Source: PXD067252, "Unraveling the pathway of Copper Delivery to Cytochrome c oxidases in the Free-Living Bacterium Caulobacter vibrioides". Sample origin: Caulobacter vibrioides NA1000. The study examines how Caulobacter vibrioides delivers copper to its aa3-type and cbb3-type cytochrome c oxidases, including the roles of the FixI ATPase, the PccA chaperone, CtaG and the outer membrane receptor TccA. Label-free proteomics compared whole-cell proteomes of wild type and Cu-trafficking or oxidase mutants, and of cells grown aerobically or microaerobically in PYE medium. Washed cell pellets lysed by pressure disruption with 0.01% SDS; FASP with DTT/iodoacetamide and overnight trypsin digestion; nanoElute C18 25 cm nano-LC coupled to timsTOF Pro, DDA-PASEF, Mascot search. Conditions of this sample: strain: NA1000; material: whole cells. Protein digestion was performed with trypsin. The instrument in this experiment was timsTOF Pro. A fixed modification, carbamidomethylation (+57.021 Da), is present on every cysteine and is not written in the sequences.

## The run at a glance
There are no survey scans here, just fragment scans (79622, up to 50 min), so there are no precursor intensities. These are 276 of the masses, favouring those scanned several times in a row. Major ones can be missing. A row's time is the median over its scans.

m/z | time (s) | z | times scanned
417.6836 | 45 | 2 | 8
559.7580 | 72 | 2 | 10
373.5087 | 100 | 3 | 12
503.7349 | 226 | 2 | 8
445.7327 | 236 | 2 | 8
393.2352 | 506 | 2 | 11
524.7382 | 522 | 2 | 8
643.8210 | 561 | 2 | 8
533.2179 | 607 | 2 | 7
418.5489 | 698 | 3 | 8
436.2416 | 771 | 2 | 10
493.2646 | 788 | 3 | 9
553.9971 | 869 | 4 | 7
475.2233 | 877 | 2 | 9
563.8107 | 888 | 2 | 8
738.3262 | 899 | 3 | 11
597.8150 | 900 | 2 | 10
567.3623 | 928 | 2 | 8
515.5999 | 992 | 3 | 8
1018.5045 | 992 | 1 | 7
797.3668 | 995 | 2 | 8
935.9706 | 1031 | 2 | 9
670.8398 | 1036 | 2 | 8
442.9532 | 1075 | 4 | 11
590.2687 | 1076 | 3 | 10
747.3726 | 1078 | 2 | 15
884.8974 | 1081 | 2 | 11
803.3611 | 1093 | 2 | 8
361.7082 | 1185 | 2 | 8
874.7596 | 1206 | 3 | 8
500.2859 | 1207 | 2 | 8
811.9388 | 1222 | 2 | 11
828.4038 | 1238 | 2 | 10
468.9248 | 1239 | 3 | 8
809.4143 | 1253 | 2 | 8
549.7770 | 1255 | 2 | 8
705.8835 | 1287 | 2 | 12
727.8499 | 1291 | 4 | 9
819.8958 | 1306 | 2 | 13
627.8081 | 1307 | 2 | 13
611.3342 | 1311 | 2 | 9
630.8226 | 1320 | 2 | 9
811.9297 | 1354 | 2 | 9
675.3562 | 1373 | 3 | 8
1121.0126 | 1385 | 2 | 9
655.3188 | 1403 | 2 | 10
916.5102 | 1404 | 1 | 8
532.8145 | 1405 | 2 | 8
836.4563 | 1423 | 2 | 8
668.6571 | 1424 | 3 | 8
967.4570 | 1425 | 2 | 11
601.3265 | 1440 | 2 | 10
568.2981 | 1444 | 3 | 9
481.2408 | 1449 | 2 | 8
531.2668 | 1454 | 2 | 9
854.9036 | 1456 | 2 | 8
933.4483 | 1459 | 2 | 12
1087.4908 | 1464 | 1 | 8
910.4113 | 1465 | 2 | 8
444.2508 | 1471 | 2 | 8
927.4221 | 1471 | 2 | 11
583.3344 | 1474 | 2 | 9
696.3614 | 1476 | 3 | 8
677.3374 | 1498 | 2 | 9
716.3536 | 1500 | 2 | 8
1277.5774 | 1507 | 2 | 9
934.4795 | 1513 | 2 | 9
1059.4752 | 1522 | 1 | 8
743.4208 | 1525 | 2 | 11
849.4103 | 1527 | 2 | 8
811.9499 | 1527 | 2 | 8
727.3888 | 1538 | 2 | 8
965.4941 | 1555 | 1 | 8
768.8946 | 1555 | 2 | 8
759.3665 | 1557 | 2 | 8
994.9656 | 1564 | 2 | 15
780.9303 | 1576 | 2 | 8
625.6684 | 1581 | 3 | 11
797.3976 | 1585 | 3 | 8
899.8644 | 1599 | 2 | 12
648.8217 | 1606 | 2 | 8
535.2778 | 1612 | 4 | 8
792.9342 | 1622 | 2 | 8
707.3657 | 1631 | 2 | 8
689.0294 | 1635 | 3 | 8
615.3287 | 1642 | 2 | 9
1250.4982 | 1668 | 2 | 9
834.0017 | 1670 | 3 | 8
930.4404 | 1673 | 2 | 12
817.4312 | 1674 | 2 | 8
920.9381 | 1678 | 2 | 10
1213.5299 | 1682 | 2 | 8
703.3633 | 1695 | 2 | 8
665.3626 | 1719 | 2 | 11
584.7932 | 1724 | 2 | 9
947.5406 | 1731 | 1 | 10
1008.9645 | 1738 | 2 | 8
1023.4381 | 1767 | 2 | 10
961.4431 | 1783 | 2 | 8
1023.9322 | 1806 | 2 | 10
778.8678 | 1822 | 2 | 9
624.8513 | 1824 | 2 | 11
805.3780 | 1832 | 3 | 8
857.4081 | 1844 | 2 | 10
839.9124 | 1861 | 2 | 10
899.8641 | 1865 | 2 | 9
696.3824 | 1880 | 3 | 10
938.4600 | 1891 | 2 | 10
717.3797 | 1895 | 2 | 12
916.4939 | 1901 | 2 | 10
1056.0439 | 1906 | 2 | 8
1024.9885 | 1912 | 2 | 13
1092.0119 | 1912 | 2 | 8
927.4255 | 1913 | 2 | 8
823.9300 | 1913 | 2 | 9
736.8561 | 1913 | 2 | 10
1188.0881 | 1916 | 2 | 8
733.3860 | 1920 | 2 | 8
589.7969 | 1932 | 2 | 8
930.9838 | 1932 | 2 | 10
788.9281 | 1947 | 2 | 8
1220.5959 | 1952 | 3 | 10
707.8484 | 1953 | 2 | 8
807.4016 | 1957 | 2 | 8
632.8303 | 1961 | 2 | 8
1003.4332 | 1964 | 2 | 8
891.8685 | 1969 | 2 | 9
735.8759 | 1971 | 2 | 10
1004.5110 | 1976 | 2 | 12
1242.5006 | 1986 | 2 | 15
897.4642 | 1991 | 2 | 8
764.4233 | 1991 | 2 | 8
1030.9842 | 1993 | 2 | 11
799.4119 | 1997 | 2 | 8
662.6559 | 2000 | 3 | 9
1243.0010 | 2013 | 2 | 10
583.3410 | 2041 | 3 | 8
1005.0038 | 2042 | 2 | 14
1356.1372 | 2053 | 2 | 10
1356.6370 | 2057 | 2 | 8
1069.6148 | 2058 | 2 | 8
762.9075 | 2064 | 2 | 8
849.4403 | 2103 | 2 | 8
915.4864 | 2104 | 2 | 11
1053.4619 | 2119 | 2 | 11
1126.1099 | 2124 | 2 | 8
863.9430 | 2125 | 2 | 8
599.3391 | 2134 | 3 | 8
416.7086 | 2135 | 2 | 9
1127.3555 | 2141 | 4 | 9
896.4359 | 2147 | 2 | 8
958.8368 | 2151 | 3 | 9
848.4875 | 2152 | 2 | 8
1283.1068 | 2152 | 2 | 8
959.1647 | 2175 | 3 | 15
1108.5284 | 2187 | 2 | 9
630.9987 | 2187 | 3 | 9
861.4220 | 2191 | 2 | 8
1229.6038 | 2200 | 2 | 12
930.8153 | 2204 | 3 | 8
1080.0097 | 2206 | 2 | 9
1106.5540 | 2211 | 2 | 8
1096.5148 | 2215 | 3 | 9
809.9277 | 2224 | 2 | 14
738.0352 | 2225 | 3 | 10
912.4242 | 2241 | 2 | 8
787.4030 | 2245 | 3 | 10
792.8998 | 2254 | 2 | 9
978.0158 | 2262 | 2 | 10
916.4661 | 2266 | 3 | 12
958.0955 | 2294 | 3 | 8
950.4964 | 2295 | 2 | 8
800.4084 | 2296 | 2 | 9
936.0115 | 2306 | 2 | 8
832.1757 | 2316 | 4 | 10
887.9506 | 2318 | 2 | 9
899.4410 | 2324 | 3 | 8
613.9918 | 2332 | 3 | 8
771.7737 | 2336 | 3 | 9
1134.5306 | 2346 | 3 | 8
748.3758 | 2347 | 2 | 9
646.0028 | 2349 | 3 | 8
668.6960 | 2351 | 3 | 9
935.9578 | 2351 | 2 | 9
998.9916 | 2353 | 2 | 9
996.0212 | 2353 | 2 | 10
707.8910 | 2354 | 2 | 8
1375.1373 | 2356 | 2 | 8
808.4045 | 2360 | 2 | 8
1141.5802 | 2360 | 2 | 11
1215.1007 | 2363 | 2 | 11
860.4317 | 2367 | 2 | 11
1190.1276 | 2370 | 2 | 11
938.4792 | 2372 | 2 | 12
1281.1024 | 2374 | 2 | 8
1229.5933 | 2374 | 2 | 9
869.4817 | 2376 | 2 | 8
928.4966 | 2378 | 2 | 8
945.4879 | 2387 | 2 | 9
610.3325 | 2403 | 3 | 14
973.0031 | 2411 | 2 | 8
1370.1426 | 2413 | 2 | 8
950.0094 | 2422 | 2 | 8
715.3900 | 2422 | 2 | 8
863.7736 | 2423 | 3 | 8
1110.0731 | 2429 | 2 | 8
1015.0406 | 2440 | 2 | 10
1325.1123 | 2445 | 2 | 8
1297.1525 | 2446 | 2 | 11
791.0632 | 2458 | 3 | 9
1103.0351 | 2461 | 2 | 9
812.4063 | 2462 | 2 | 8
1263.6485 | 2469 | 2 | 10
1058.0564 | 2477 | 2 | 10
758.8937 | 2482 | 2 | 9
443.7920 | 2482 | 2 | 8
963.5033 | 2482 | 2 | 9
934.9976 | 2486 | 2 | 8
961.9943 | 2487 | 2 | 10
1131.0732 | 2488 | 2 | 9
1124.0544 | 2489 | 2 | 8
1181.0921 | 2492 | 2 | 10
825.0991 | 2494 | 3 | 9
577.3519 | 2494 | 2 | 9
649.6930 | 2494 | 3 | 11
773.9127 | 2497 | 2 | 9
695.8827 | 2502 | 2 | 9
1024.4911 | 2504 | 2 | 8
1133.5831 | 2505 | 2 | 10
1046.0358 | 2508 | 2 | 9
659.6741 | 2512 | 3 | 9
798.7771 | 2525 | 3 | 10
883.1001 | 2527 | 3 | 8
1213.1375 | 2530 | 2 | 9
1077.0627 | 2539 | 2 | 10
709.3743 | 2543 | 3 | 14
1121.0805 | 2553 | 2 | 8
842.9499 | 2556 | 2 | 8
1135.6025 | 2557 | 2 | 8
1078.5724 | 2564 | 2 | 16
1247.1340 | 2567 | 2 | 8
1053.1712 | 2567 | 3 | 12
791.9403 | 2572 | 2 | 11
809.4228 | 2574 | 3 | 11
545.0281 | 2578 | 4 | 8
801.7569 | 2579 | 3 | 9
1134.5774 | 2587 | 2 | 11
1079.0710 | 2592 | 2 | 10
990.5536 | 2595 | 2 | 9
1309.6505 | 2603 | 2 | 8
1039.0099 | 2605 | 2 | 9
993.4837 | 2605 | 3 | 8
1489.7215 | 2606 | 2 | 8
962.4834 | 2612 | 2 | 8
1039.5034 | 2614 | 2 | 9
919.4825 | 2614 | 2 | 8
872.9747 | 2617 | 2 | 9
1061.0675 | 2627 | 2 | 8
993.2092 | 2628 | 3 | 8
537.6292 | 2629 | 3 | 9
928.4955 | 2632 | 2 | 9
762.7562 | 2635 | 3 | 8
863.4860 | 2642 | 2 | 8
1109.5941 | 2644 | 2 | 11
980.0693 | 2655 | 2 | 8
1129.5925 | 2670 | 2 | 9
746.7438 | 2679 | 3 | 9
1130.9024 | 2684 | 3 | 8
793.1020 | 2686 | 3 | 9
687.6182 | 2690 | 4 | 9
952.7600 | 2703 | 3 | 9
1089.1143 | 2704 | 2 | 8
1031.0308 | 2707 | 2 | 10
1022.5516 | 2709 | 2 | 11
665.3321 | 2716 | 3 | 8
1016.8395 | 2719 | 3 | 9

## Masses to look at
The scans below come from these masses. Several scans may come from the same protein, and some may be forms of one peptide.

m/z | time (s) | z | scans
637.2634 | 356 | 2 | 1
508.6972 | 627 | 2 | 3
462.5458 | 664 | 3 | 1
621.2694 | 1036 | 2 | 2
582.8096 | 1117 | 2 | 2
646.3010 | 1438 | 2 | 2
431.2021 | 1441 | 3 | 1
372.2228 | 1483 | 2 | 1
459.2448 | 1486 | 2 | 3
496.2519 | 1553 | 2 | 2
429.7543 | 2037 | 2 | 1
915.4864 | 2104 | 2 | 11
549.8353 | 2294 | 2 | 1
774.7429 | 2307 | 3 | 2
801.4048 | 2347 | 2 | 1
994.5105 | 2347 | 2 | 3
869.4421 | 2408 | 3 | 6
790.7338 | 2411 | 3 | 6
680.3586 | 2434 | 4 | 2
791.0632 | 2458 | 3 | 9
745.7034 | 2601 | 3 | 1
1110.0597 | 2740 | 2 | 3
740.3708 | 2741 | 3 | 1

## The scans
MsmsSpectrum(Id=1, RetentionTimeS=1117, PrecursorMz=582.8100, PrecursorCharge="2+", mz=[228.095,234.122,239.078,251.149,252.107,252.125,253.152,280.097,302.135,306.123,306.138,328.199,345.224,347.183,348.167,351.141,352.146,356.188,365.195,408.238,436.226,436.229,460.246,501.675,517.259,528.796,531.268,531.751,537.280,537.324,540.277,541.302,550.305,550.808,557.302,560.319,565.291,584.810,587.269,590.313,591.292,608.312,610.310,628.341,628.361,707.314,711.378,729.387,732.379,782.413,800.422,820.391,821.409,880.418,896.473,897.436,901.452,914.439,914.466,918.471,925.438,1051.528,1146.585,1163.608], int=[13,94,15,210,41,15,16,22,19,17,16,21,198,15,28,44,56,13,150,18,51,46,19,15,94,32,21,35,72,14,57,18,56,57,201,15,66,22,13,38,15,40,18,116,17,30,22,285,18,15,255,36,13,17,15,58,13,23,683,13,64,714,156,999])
Interpretation: IHNATAPDLGR - high
Peak labels: 251.15 = b2, 252.11 = int(HN), 328.20 = y3-17, 345.22 = y3, 347.18 = b3-18, 348.17 = b3-17, 356.19 = y7-18(2+), 365.20 = b3, 436.23 = b4, 460.25 = y4, 517.26 = y10-18(2+), 537.28 = b5, 540.28 = y5-17, 557.30 = y5, 591.29 = b6-17, 608.31 = b6, 628.34 = y6, 711.38 = y7-18, 729.39 = y7, 782.41 = y8-18, 800.42 = y8, 820.39 = b8, 897.44 = y9-17, 914.47 = y9, 1051.53 = y10

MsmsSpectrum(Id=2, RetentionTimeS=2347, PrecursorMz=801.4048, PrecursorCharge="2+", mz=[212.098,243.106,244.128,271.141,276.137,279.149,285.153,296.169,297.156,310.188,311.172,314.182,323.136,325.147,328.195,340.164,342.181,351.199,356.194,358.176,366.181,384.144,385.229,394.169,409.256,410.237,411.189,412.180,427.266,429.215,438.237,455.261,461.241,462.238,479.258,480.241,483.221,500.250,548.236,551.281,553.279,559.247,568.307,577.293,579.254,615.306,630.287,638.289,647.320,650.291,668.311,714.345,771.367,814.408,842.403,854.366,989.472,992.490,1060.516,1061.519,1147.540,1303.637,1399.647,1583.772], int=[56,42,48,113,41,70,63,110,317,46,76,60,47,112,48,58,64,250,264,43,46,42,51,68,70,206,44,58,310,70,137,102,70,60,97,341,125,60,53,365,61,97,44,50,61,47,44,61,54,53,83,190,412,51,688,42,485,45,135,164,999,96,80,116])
Interpretation: IANGVSAFAGYAEGFK - high
Peak labels: 243.11 = int(ANG), 244.13 = int(GVS), 271.14 = int(NGV), 328.20 = a4, 351.20 = y3, 356.19 = b4, 427.27 = a5, 438.24 = b5-17, 455.26 = b5, 462.24 = y4-18, 480.24 = y4, 551.28 = y5, 714.35 = y6, 771.37 = y7, 814.41 = b9-17, 842.40 = y8, 989.47 = y9, 1060.52 = y10, 1061.52 = y10 M+1, 1147.54 = y11, 1303.64 = y13

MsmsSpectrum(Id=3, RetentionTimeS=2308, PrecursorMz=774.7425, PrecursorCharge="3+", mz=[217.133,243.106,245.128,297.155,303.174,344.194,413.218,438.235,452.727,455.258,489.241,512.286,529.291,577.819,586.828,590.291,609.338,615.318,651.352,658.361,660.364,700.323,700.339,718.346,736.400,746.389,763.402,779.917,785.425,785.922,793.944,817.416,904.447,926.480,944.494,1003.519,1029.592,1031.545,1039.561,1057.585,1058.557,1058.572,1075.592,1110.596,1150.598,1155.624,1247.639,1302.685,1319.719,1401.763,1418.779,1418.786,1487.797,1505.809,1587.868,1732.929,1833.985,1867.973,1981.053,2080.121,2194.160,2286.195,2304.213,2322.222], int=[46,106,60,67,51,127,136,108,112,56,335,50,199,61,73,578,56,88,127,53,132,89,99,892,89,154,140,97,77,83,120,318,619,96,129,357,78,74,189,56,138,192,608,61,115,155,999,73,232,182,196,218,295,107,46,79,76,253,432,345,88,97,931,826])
Interpretation: QNVITAHPTIPFVSVQTGEQR - high
Peak labels: 243.11 = b2, 245.13 = y4(2+), 303.17 = y2, 344.19 = int(PFV), 438.24 = b4-17, 452.73 = y8(2+), 455.26 = b4, 489.24 = y4, 529.29 = b10-18(2+), 577.82 = b11-18(2+), 586.83 = b11(2+), 590.29 = y5, 609.34 = b6-18, 615.32 = y11-18(2+), 651.35 = b12-18(2+), 658.36 = int(PFVSVQ), 660.36 = b12(2+), 700.34 = y6-18, 718.35 = y6, 746.39 = b7-18, 779.92 = y14(2+), 793.94 = b15-18(2+), 817.42 = y7, 904.45 = y8, 944.49 = b9-18, 1003.52 = y9, 1031.55 = y19-18(2+), 1057.59 = b10-18, 1058.56 = b10-17, 1075.59 = b10, 1150.60 = y10, 1155.62 = b11-17, 1247.64 = y11, 1302.69 = b12-17, 1319.72 = b12, 1401.76 = b13-17, 1418.78 = b13, 1487.80 = b14-18, 1505.81 = b14, 1587.87 = b15-17, 1732.93 = b16, 1833.99 = b17, 1867.97 = y17, 1981.05 = y18, 2080.12 = y19, 2194.16 = y20, 2322.22 = precursor

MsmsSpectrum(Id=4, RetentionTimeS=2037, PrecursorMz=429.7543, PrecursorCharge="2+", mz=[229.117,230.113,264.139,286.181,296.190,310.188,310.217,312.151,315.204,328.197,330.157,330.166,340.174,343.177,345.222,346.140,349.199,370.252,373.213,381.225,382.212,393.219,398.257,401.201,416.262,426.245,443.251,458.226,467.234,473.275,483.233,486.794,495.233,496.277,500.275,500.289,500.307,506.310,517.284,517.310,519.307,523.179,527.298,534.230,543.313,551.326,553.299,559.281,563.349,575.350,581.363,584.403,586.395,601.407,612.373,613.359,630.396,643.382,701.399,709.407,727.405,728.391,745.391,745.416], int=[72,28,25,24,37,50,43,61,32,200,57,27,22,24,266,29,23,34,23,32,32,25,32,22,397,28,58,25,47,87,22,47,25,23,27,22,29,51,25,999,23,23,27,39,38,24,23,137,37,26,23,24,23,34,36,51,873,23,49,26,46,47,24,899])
Interpretation: LDITAGLR - high
Peak labels: 229.12 = b2, 230.11 = int(TAG), 328.20 = y3-17, 330.17 = int(DIT), 345.22 = y3, 373.21 = y7(2+), 401.20 = int(DITA), 416.26 = y4, 443.25 = b4, 496.28 = b5-18, 500.29 = y5-17, 517.31 = y5, 553.30 = b6-18, 612.37 = y6-18, 613.36 = y6-17, 630.40 = y6, 727.41 = y7-18, 728.39 = y7-17, 745.42 = y7

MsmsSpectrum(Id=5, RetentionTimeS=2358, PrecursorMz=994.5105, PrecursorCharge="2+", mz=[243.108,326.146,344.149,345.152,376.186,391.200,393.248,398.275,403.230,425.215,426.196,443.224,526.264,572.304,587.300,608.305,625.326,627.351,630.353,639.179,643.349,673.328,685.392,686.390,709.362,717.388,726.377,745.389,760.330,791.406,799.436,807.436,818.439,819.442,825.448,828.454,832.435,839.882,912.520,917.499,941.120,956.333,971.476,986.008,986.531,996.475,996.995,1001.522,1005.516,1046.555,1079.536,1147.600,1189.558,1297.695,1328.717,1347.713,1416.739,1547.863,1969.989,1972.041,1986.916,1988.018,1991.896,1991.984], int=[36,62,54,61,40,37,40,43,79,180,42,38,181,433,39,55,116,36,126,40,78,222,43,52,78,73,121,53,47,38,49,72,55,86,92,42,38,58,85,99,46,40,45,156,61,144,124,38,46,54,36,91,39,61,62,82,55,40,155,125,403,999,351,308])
Interpretation: AGSFNTLGADAAINLPVNDK - fairly high
Peak labels: 376.19 = y3, 572.30 = y5, 673.33 = b7-18, 685.39 = y6, 799.44 = y7, 912.52 = y8, 986.01 = precursor-17(2+), 1297.70 = y13, 1988.02 = precursor

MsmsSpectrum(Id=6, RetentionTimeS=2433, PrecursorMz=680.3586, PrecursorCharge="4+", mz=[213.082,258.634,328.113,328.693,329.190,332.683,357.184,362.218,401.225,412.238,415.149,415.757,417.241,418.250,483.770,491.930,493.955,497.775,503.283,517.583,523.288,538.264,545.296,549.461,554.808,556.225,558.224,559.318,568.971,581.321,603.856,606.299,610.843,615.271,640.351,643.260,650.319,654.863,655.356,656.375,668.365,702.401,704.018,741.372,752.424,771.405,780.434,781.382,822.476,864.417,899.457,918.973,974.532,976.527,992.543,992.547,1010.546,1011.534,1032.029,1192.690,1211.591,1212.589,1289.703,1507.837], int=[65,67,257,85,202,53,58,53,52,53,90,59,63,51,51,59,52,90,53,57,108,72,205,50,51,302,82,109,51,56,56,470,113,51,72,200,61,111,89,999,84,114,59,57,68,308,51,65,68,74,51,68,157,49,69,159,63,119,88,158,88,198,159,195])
Interpretation: KIAMHVAATSPLSLSPDDLDPAAIER - fairly high
Peak labels: 328.11 = int(PDD), 328.69 = y6(2+), 415.15 = int(SPDD), 417.24 = y3, 503.28 = b15(3+), 545.30 = b11-18(2+), 556.23 = int(PDDLD), 559.32 = y5, 581.32 = b5, 606.30 = y11(2+), 610.84 = b12(2+), 656.38 = y6, 702.40 = b14-17(2+), 741.37 = y14-17(2+), 771.41 = y7, 822.48 = b8, 974.53 = b19(2+), 992.54 = b10-18, 1010.55 = b10, 1032.03 = b20(2+), 1211.59 = y11, 1289.70 = b13-18, 1507.84 = b15

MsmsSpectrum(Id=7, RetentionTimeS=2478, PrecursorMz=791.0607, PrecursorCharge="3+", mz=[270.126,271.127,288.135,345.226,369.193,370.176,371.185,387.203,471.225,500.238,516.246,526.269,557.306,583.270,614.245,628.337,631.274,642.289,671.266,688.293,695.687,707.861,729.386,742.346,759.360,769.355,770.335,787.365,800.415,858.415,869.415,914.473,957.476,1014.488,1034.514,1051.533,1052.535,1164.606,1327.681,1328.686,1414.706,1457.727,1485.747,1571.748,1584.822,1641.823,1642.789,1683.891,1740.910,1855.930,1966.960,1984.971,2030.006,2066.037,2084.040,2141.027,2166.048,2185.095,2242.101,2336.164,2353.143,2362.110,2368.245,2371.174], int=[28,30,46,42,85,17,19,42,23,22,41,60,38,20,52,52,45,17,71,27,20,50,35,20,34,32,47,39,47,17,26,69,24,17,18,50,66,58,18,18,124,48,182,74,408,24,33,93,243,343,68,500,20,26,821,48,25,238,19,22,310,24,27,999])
Compared with scan 1, this peptide measures about 1206.55 Da heavier. The peaks in common include that scan's y3, y5, y6, y7, y9 and y10. Shifted by that mass: scan 1's b2 to 1457.73 (b13 here), b3 to 1571.75 (b14 here), b4 to 1642.79 (b15 here).
Interpretation: WTVEN[+0.9840]GVVASYIHNATAPDLGR - high
Peak labels: 270.13 = b2-18, 288.14 = b2, 345.23 = y3, 369.19 = b3-18, 387.20 = b3, 516.25 = b4, 526.27 = y10(2+), 557.31 = y5, 614.25 = b5-17, 628.34 = y6, 631.27 = b5, 671.27 = b6-17, 688.29 = b6, 707.86 = y13(2+), 729.39 = y7, 769.36 = b7-18, 770.34 = b7-17, 787.37 = b7, 869.42 = b8-17, 914.47 = y9, 957.48 = b9, 1034.51 = y10-17, 1051.53 = y10, 1052.54 = y10 M+1, 1164.61 = y11, 1327.68 = y12, 1328.69 = y12 M+1, 1414.71 = y13, 1457.73 = b13, 1485.75 = y14, 1571.75 = b14, 1584.82 = y15, 1642.79 = b15, 1683.89 = y16, 1740.91 = y17, 1855.93 = y18, 1966.96 = y19-18, 1984.97 = y19, 2066.04 = y20-18, 2084.04 = y20, 2185.10 = y21, 2371.17 = precursor

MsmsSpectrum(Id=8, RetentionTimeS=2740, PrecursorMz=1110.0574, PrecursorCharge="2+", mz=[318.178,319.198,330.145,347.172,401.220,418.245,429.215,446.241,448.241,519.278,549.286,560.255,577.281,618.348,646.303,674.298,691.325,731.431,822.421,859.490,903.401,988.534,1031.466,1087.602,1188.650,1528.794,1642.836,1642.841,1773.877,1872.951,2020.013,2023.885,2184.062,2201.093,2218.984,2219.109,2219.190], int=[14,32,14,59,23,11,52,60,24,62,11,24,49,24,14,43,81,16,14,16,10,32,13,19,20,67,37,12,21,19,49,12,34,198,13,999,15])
Interpretation: QAFVMNPDQTVEQLVAETAK - high
Peak labels: 319.20 = y3, 330.15 = b3-17, 347.17 = b3, 418.25 = a4, 429.22 = b4-17, 446.24 = b4, 448.24 = y4, 519.28 = y5, 549.29 = a5, 560.26 = b5-17, 577.28 = b5, 618.35 = y6, 674.30 = b6-17, 691.33 = b6, 731.43 = y7, 859.49 = y8, 903.40 = b8, 988.53 = y9, 1031.47 = b9, 1087.60 = y10, 1188.65 = y11, 1528.79 = y14, 1642.84 = y15, 1773.88 = y16, 1872.95 = y17, 2020.01 = y18, 2219.11 = precursor

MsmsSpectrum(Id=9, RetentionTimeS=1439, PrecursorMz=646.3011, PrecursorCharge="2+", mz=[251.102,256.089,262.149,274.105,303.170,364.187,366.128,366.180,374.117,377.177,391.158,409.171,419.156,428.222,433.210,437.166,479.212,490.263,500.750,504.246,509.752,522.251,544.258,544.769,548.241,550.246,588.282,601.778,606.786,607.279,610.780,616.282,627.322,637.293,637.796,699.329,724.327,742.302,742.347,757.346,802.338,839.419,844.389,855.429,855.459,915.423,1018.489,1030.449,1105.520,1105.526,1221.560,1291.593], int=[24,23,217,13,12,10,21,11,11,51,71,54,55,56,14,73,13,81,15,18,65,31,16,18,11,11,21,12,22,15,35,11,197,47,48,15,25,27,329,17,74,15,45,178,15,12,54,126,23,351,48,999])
Interpretation: ADSYIDHIDSR - high
Peak labels: 251.10 = int(SY), 256.09 = b3-18, 262.15 = y2, 274.11 = b3, 364.19 = int(SYI), 366.13 = int(DSY), 366.18 = int(IDH), 377.18 = y3, 409.17 = a4, 419.16 = b4-18, 428.22 = y7(2+), 437.17 = b4, 479.21 = int(DSYI), 490.26 = y4, 500.75 = y8-18(2+), 509.75 = y8(2+), 522.25 = a5, 544.26 = y9-18(2+), 550.25 = b5, 601.78 = y10-18(2+), 610.78 = y10(2+), 627.32 = y5, 637.29 = precursor-18(2+), 637.80 = precursor-17(2+), 724.33 = y6-18, 742.35 = y6, 802.34 = b7, 855.43 = y7, 915.42 = b8, 1018.49 = y8, 1030.45 = b9, 1105.53 = y9, 1291.59 = precursor

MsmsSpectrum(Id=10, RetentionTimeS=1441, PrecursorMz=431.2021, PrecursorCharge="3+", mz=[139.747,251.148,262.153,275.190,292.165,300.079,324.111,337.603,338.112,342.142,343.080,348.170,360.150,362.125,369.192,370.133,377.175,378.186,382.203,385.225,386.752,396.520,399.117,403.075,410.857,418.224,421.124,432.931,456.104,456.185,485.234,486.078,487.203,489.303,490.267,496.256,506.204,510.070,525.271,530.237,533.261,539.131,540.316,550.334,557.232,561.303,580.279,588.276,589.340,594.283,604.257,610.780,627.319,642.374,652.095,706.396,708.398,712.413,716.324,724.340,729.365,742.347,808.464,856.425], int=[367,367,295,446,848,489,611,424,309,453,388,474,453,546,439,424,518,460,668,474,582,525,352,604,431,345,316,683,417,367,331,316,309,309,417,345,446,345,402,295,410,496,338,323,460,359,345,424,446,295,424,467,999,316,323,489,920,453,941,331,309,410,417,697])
The same neutral mass as scan 9, at another charge and at about the same time. Recurring here: scan 9's y2, y3, y4, y5, y6 and y10(2+).
Interpretation: ADSYIDHIDSR - fairly high
Peak labels: 262.15 = y2, 360.15 = y3-17, 377.18 = y3, 490.27 = y4, 610.78 = y10(2+), 627.32 = y5, 724.34 = y6-18, 742.35 = y6

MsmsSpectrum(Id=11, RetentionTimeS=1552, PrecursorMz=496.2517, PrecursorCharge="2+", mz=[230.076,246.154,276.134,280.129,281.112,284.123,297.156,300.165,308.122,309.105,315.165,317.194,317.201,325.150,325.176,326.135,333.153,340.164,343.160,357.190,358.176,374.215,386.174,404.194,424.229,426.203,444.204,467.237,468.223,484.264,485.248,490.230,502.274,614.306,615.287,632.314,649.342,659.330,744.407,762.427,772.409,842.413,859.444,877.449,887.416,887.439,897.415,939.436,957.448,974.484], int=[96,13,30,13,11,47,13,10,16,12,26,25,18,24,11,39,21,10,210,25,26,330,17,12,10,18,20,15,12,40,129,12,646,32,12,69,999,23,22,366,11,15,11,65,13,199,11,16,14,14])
Interpretation: NDLFQGAAR - high
Peak labels: 230.08 = b2, 246.15 = y2, 276.13 = int(FQ), 300.17 = y3-17, 315.17 = a3, 317.19 = y3, 325.15 = b3-18, 325.18 = y6(2+), 326.14 = b3-17, 343.16 = b3, 357.19 = y4-17, 374.22 = y4, 404.19 = int(FQGA), 485.25 = y5-17, 490.23 = b4, 502.27 = y5, 632.31 = y6-17, 649.34 = y6, 762.43 = y7, 859.44 = y8-18, 877.45 = y8

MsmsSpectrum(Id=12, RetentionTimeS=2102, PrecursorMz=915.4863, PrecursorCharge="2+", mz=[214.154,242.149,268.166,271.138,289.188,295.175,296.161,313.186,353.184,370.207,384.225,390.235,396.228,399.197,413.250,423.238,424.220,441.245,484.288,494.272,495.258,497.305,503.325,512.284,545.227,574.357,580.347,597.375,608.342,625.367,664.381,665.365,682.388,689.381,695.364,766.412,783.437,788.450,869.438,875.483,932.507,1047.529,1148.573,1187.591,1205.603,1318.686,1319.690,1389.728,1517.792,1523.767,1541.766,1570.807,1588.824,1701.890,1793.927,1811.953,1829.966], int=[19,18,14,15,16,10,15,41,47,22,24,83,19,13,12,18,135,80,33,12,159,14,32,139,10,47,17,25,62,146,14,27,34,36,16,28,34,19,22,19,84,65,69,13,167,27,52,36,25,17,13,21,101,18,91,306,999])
Interpretation: QIAGAALGTDGSVDAITAAK - high
Peak labels: 214.15 = a2, 242.15 = b2, 271.14 = int(AGAA), 289.19 = y3, 295.18 = b3-18, 296.16 = b3-17, 313.19 = b3, 353.18 = b4-17, 370.21 = b4, 390.24 = y4, 413.25 = a5, 423.24 = b5-18, 424.22 = b5-17, 441.25 = b5, 484.29 = a6, 494.27 = b6-18, 495.26 = b6-17, 503.33 = y5, 512.28 = b6, 574.36 = y6, 597.38 = a7, 608.34 = b7-17, 625.37 = b7, 664.38 = b8-18, 665.37 = b8-17, 682.39 = b8, 689.38 = y7, 695.36 = y15(2+), 766.41 = b9-17, 783.44 = b9, 788.45 = y8, 875.48 = y9, 932.51 = y10, 1047.53 = y11, 1148.57 = y12, 1187.59 = y13-18, 1205.60 = y13, 1318.69 = y14, 1389.73 = y15, 1517.79 = y17, 1523.77 = b17-18, 1541.77 = b17, 1570.81 = y18-18, 1588.82 = y18, 1701.89 = y19, 1829.97 = precursor

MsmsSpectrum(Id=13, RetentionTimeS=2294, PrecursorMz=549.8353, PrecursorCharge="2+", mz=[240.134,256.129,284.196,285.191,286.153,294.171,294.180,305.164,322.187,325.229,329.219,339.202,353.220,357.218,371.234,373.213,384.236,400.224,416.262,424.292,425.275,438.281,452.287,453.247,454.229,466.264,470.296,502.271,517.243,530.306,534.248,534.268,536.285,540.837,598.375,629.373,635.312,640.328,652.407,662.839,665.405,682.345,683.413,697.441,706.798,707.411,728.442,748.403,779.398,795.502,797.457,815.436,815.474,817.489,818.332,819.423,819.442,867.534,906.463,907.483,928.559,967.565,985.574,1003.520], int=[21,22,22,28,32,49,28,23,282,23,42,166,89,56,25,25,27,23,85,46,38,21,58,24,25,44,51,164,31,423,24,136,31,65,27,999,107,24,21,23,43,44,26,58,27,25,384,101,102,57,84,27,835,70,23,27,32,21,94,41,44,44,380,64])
Interpretation: IGLSVVNLAGR - high
Peak labels: 284.20 = b3, 286.15 = y3-17, 353.22 = b4-18, 371.23 = b4, 416.26 = y4, 452.29 = b5-18, 470.30 = b5, 530.31 = y5, 540.84 = precursor-18(2+), 629.37 = y6, 665.41 = b7-18, 683.41 = b7, 728.44 = y7, 797.46 = y8-18, 815.47 = y8, 867.53 = b9, 928.56 = y9, 967.57 = y10-18, 985.57 = y10

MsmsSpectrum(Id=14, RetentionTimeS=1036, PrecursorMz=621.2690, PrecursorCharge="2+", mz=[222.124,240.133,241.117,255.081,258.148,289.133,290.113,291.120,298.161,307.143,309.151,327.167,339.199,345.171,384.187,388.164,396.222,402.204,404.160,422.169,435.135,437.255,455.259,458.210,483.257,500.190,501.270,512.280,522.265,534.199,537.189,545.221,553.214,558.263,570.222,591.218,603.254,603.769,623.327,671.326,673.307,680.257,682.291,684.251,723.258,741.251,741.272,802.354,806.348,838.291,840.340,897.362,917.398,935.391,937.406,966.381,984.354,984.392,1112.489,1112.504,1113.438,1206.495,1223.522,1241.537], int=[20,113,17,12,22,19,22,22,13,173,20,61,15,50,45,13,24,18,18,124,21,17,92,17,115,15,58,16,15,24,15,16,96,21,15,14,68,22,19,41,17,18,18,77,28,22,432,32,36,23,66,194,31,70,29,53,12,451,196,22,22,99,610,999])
Interpretation: EKSGVGMMDCK - high
Peak labels: 240.13 = b2-18, 241.12 = b2-17, 258.15 = b2, 289.13 = y2-18, 290.11 = y2-17, 307.14 = y2, 327.17 = b3-18, 384.19 = b4-18, 404.16 = y3-18, 422.17 = y3, 435.14 = int(GMMD), 483.26 = b5-18, 501.27 = b5, 553.21 = y4, 684.25 = y5, 723.26 = y6-18, 741.27 = y6, 802.35 = b8-18, 840.34 = y7, 897.36 = y8, 935.39 = b9, 966.38 = y9-18, 984.39 = y9, 1112.49 = y10, 1241.54 = precursor

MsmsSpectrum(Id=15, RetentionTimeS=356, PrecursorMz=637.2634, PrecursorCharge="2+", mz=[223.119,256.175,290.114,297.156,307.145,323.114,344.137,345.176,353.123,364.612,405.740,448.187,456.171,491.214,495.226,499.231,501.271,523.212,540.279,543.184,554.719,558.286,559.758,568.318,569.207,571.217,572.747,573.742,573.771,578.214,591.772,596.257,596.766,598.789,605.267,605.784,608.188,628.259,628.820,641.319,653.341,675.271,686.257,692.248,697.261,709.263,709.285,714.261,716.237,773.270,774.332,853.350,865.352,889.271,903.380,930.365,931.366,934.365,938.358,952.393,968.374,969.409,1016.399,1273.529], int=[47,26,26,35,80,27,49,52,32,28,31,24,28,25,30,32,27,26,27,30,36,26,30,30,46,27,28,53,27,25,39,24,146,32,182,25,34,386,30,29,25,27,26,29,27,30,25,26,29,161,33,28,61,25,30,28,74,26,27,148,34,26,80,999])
Against scan 14, this peptide measures about 31.99 Da heavier. Shared peaks include that scan's b5 and y2. Shifted by that mass: scan 14's y5 to 716.24, y6 to 773.27, y9 to 1016.40.
Interpretation: EKSGVGM[+15.9949]M[+15.9949]DCK - high
Peak labels: 290.11 = y2-17, 307.15 = y2, 345.18 = b3, 456.17 = y8-18(2+), 501.27 = b5, 540.28 = b6-18, 558.29 = b6, 569.21 = y4, 572.75 = y10(2+), 605.27 = precursor-64(2+), 628.26 = precursor-18(2+), 709.26 = y6-64, 716.24 = y5, 773.27 = y6, 952.39 = y9-64, 1016.40 = y9, 1273.53 = precursor

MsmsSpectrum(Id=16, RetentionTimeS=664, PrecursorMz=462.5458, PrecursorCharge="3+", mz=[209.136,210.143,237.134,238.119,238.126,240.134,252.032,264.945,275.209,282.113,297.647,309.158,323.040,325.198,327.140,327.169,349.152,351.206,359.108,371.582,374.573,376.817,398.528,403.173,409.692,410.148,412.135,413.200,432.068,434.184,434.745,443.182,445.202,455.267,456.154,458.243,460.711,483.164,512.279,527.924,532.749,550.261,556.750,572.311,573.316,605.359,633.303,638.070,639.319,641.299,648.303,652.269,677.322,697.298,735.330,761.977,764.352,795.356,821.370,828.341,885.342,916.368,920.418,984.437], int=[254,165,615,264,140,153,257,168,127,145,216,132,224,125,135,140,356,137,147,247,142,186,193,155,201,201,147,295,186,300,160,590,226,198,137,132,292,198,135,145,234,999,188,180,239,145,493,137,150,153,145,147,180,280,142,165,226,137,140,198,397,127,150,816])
Relative to scan 14, this peptide measures about 144.09 Da heavier. Moved by the same mass: that scan's y4 to 697.30 (y5 here), y5 to 828.34 (y6 here), y7 to 984.44 (y8 here).
Interpretation: EKSGVGMM[+15.9949]DCKK - fairly high
Peak labels: 240.13 = b2-18, 275.21 = y2, 327.17 = b3-18, 349.15 = y5(2+), 434.18 = y7-18(2+), 443.18 = y7(2+), 550.26 = y4, 633.30 = y5-64, 697.30 = y5, 828.34 = y6, 984.44 = y8

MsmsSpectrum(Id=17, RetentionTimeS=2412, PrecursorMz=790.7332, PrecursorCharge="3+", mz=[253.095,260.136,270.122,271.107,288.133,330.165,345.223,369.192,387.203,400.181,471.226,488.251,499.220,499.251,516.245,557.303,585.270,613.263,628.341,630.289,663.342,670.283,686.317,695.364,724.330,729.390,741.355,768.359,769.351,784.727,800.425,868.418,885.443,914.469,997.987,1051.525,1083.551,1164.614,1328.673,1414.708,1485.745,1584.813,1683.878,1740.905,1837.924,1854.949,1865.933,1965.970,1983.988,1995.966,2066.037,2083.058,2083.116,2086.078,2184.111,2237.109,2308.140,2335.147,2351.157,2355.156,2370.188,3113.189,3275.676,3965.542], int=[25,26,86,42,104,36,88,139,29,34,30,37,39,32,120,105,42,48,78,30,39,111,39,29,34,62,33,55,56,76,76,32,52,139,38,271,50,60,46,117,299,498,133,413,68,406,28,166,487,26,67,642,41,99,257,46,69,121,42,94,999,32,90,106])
Compared with scan 7, the neutral mass is about 0.98 Da lighter. Recurring here: scan 7's y9, y10, y11, y13, y14, y15, y16 and y17. Moved by the same mass: that scan's b5 to 630.29, y18 to 1854.95, y19 to 1983.99, y20 to 2083.06, y21 to 2184.11.
Interpretation: WTVENGVVASYIHNATAPDLGR - high
Peak labels: 260.14 = a2, 270.12 = b2-18, 288.13 = b2, 330.17 = int(TVE), 345.22 = y3, 369.19 = b3-18, 387.20 = b3, 400.18 = int(VENG), 488.25 = a4, 516.25 = b4, 557.30 = y5, 613.26 = b5-17, 628.34 = y6, 630.29 = b5, 670.28 = b6-17, 729.39 = y7, 769.35 = b7-17, 784.73 = precursor-18(3+), 800.43 = y8, 868.42 = b8-17, 885.44 = b8, 914.47 = y9, 1051.53 = y10, 1083.55 = y21-18(2+), 1164.61 = y11, 1414.71 = y13, 1485.75 = y14, 1584.81 = y15, 1683.88 = y16, 1740.91 = y17, 1837.92 = y18-17, 1854.95 = y18, 1965.97 = y19-18, 1983.99 = y19, 2066.04 = y20-17, 2083.06 = y20, 2184.11 = y21, 2370.19 = precursor

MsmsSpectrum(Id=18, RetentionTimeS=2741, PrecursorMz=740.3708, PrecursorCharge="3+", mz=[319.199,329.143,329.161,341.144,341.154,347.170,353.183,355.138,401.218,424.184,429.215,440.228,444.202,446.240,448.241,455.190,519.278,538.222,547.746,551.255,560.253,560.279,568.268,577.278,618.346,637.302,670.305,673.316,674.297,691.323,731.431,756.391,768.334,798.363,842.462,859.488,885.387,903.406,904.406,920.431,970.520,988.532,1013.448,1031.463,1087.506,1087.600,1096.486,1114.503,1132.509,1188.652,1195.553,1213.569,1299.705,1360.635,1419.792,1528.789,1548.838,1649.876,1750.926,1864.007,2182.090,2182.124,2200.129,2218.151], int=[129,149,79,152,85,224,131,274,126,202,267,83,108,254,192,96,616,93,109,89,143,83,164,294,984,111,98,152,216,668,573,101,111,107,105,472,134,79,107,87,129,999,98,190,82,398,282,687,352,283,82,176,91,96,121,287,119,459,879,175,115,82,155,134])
Same neutral mass as scan 8, in a different charge state and at about the same time. Recurring here: scan 8's y5, y6, y7, y8, y9, y10, y11 and y14.
Interpretation: QAFVMNPDQTVEQLVAETAK - high
Peak labels: 319.20 = y3, 329.16 = b3-18, 341.14 = int(PDQ), 347.17 = b3, 429.22 = b4-17, 446.24 = b4, 448.24 = y4, 455.19 = int(NPDQ), 519.28 = y5, 560.25 = b5-17, 577.28 = b5, 618.35 = y6, 670.31 = int(PDQTVE), 673.32 = b6-18, 674.30 = b6-17, 691.32 = b6, 731.43 = y7, 756.39 = y14-17(2+), 842.46 = y8-17, 859.49 = y8, 885.39 = b8-18, 903.41 = b8, 970.52 = y9-18, 988.53 = y9, 1013.45 = b9-18, 1031.46 = b9, 1087.60 = y10, 1114.50 = b10-18, 1132.51 = b10, 1188.65 = y11, 1213.57 = b11-18, 1528.79 = y14

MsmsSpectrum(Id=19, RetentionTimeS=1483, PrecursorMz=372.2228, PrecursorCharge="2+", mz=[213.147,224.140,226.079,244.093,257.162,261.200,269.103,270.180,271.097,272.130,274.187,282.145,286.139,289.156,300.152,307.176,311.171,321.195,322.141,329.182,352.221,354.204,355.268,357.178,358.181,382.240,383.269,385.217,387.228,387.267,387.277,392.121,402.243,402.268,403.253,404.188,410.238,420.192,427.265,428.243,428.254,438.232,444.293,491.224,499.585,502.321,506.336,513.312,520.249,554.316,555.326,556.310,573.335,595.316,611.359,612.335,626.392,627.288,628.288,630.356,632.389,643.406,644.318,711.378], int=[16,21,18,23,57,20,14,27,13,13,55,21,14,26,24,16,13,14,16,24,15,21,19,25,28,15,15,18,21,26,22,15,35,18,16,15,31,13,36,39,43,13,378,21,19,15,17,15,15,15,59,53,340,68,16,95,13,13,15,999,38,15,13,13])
Interpretation: LGEGLVR - high
Peak labels: 244.09 = int(GEG), 257.16 = y2-17, 270.18 = int(GLV), 274.19 = y2, 282.15 = b3-18, 300.15 = b3, 329.18 = a4, 357.18 = b4, 387.27 = y3, 427.27 = y4-17, 444.29 = y4, 555.33 = y5-18, 556.31 = y5-17, 573.34 = y5, 630.36 = y6

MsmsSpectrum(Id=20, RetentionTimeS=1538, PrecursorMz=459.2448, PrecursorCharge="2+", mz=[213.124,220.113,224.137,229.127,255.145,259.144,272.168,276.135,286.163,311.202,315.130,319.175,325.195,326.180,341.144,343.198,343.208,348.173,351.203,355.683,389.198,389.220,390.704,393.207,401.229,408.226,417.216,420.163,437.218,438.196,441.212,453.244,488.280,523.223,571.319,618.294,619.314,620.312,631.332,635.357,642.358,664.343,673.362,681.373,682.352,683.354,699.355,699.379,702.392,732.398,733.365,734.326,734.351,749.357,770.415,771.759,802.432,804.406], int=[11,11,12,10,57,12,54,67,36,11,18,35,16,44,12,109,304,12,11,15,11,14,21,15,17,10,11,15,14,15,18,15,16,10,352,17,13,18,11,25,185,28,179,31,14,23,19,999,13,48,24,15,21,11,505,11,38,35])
Interpretation: FAGALDAPR - high
Peak labels: 255.15 = y2-17, 272.17 = y2, 276.14 = b3, 286.16 = y5(2+), 325.20 = y3-18, 326.18 = y3-17, 343.21 = y3, 441.21 = y4-17, 571.32 = y5, 642.36 = y6, 681.37 = y7-18, 682.35 = y7-17, 699.38 = y7, 770.42 = y8

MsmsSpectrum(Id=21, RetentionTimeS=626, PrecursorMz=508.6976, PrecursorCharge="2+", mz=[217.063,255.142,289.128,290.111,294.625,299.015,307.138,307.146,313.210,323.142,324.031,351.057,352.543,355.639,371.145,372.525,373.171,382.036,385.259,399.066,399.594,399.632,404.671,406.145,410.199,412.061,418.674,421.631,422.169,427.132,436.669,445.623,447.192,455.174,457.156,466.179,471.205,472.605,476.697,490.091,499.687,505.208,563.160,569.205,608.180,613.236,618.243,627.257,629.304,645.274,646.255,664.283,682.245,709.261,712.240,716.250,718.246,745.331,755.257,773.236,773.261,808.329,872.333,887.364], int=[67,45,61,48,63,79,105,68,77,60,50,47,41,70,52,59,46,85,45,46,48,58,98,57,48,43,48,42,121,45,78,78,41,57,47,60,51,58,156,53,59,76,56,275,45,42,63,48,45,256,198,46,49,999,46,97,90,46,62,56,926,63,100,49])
Relative to scan 15, this peptide measures about 257.13 Da lighter. Recurring here: that scan's y2, y4 and y6.
Interpretation: SGVGM[+15.9949]M[+15.9949]DCK - high
Peak labels: 307.15 = y2, 404.67 = y7-64(2+), 422.17 = y3, 436.67 = y7(2+), 476.70 = precursor-64(2+), 499.69 = precursor-18(2+), 505.21 = y4-64, 569.21 = y4, 709.26 = y6-64, 755.26 = y6-18, 773.26 = y6, 808.33 = y7-64, 872.33 = y7

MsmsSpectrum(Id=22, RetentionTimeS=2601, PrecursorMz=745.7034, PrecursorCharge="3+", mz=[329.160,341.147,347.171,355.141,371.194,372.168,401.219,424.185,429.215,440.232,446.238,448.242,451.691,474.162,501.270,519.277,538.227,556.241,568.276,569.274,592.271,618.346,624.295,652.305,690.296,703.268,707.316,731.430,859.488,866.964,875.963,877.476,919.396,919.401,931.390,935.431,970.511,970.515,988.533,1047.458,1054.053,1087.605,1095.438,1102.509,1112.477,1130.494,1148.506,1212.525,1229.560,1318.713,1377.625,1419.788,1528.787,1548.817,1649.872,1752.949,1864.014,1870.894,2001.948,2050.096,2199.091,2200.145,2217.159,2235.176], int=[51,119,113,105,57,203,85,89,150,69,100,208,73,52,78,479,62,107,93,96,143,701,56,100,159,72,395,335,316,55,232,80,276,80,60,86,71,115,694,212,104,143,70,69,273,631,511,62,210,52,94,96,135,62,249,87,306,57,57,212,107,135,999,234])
Relative to scan 8, the neutral mass is about 15.99 Da heavier. The peaks in common include that scan's y4, y5, y6, y7, y8, y9, y10 and y14. Moved by the same mass: that scan's b6 to 707.32, b8 to 919.40, b9 to 1047.46.
Interpretation: QAFVM[+15.9949]NPDQTVEQLVAETAK - high
Peak labels: 329.16 = b3-18, 341.15 = int(PDQ), 347.17 = b3, 371.19 = int(EQL), 429.22 = b4-17, 446.24 = b4, 448.24 = y4, 474.16 = int(M[+15.9949]NPD), 501.27 = y5-18, 519.28 = y5, 618.35 = y6, 690.30 = b6-17, 707.32 = b6, 731.43 = y7, 859.49 = y8, 919.40 = b8, 970.52 = y9-18, 988.53 = y9, 1047.46 = b9, 1087.61 = y10, 1130.49 = b10-18, 1148.51 = b10, 1229.56 = b11-18, 1528.79 = y14
Apparently also in the isolation window: QGWLTTEGFLDKIDENLKK [z=3] - 372.17 = b3, 1419.79 = y12, 1548.82 = y13, 1649.87 = y14, 1864.01 = y16, 2050.10 = y17

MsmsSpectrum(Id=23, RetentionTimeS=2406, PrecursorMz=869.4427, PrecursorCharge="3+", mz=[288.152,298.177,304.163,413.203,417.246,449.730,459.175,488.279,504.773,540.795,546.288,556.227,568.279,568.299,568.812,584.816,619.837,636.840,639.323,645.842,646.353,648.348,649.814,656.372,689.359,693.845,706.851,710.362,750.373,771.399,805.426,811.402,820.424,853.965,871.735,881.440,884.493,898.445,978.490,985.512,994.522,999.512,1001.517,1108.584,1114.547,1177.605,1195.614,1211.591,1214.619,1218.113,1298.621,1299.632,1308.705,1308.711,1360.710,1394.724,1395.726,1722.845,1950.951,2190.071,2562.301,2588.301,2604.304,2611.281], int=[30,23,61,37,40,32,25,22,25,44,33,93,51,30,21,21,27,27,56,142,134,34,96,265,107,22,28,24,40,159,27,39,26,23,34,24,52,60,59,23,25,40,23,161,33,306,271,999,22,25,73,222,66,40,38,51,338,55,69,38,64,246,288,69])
Relative to scan 6, this peptide measures about 112.10 Da lighter. Shared peaks include that scan's y3, y6, y7 and y11. Moved by the same mass: that scan's b8 to 710.36 (b7 here), b10 to 898.45 (b9 here), b15 to 1395.73 (b14 here).
Interpretation: IAM[+15.9949]HVAATSPLSLSPDDLDPAAIER - high
Peak labels: 298.18 = int(SPL), 304.16 = y2, 413.20 = int(LSPD), 417.25 = y3, 449.73 = b9(2+), 459.18 = int(DDLD), 488.28 = y4, 556.23 = int(PDDLD), 568.30 = b5, 639.32 = b6, 645.84 = b13-18(2+), 649.81 = y12(2+), 656.37 = y6, 689.36 = b14-18(2+), 710.36 = b7, 771.40 = y7, 811.40 = b8, 884.49 = y8, 898.45 = b9, 999.51 = y9, 1108.58 = b11, 1114.55 = y10, 1177.61 = b12-18, 1195.61 = b12, 1211.59 = y11, 1298.62 = y12, 1308.71 = b13, 1395.73 = b14, 1722.85 = b17, 1950.95 = b19, 2190.07 = b22

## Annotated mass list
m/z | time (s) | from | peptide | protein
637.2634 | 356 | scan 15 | EKSGVGM[+15.9949]M[+15.9949]DCK | tsf
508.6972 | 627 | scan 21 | SGVGM[+15.9949]M[+15.9949]DCK | tsf
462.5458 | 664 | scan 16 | EKSGVGMM[+15.9949]DCKK | tsf
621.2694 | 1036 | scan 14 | EKSGVGMMDCK | tsf
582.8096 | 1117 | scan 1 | IHNATAPDLGR | tsf
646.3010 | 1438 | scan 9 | ADSYIDHIDSR | Ferrichrome-iron receptor (A0A0H3C999)
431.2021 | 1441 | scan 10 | ADSYIDHIDSR | Ferrichrome-iron receptor (A0A0H3C999)
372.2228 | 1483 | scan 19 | LGEGLVR | Ferrichrome-iron receptor (A0A0H3C999)
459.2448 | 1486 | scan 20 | FAGALDAPR | Ferrichrome-iron receptor (A0A0H3C999)
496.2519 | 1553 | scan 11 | NDLFQGAAR | tsf
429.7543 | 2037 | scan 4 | LDITAGLR | Ferrichrome-iron receptor (A0A0H3C999)
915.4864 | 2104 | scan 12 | QIAGAALGTDGSVDAITAAK | tsf
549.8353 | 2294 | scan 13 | IGLSVVNLAGR | Ferrichrome-iron receptor (A0A0H3C999)
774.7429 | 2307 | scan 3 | QNVITAHPTIPFVSVQTGEQR | Ferrichrome-iron receptor (A0A0H3C999)
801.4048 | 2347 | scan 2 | IANGVSAFAGYAEGFK | Ferrichrome-iron receptor (A0A0H3C999)
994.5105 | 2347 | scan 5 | AGSFNTLGADAAINLPVNDK | Ferrichrome-iron receptor (A0A0H3C999)
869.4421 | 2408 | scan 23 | IAM[+15.9949]HVAATSPLSLSPDDLDPAAIER | tsf
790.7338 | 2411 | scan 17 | WTVENGVVASYIHNATAPDLGR | tsf
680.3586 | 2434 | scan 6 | KIAMHVAATSPLSLSPDDLDPAAIER | tsf
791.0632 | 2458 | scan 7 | WTVEN[+0.9840]GVVASYIHNATAPDLGR | tsf
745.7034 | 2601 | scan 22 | QAFVM[+15.9949]NPDQTVEQLVAETAK | tsf
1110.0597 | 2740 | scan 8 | QAFVMNPDQTVEQLVAETAK | tsf
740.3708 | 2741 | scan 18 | QAFVMNPDQTVEQLVAETAK | tsf

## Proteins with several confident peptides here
- Scans 1, 6, 7, 8, 11, 12, 14, 15, 16, 17, 18, 21, 22 and 23: 10 peptides of Elongation factor Ts (tsf, B8GWS2). These scans cover residues 14-25, 90-118, 148-169, 191-216 and 255-274 of its 312 residues.
- Scans 2, 3, 4, 5, 9, 10, 13, 19 and 20: 8 peptides of Ferrichrome-iron receptor (CCNA_01856, A0A0H3C999). These scans cover residues 219-238, 250-260, 312-320, 393-399, 468-475, 506-521, 566-586 and 692-702 of its 732 residues.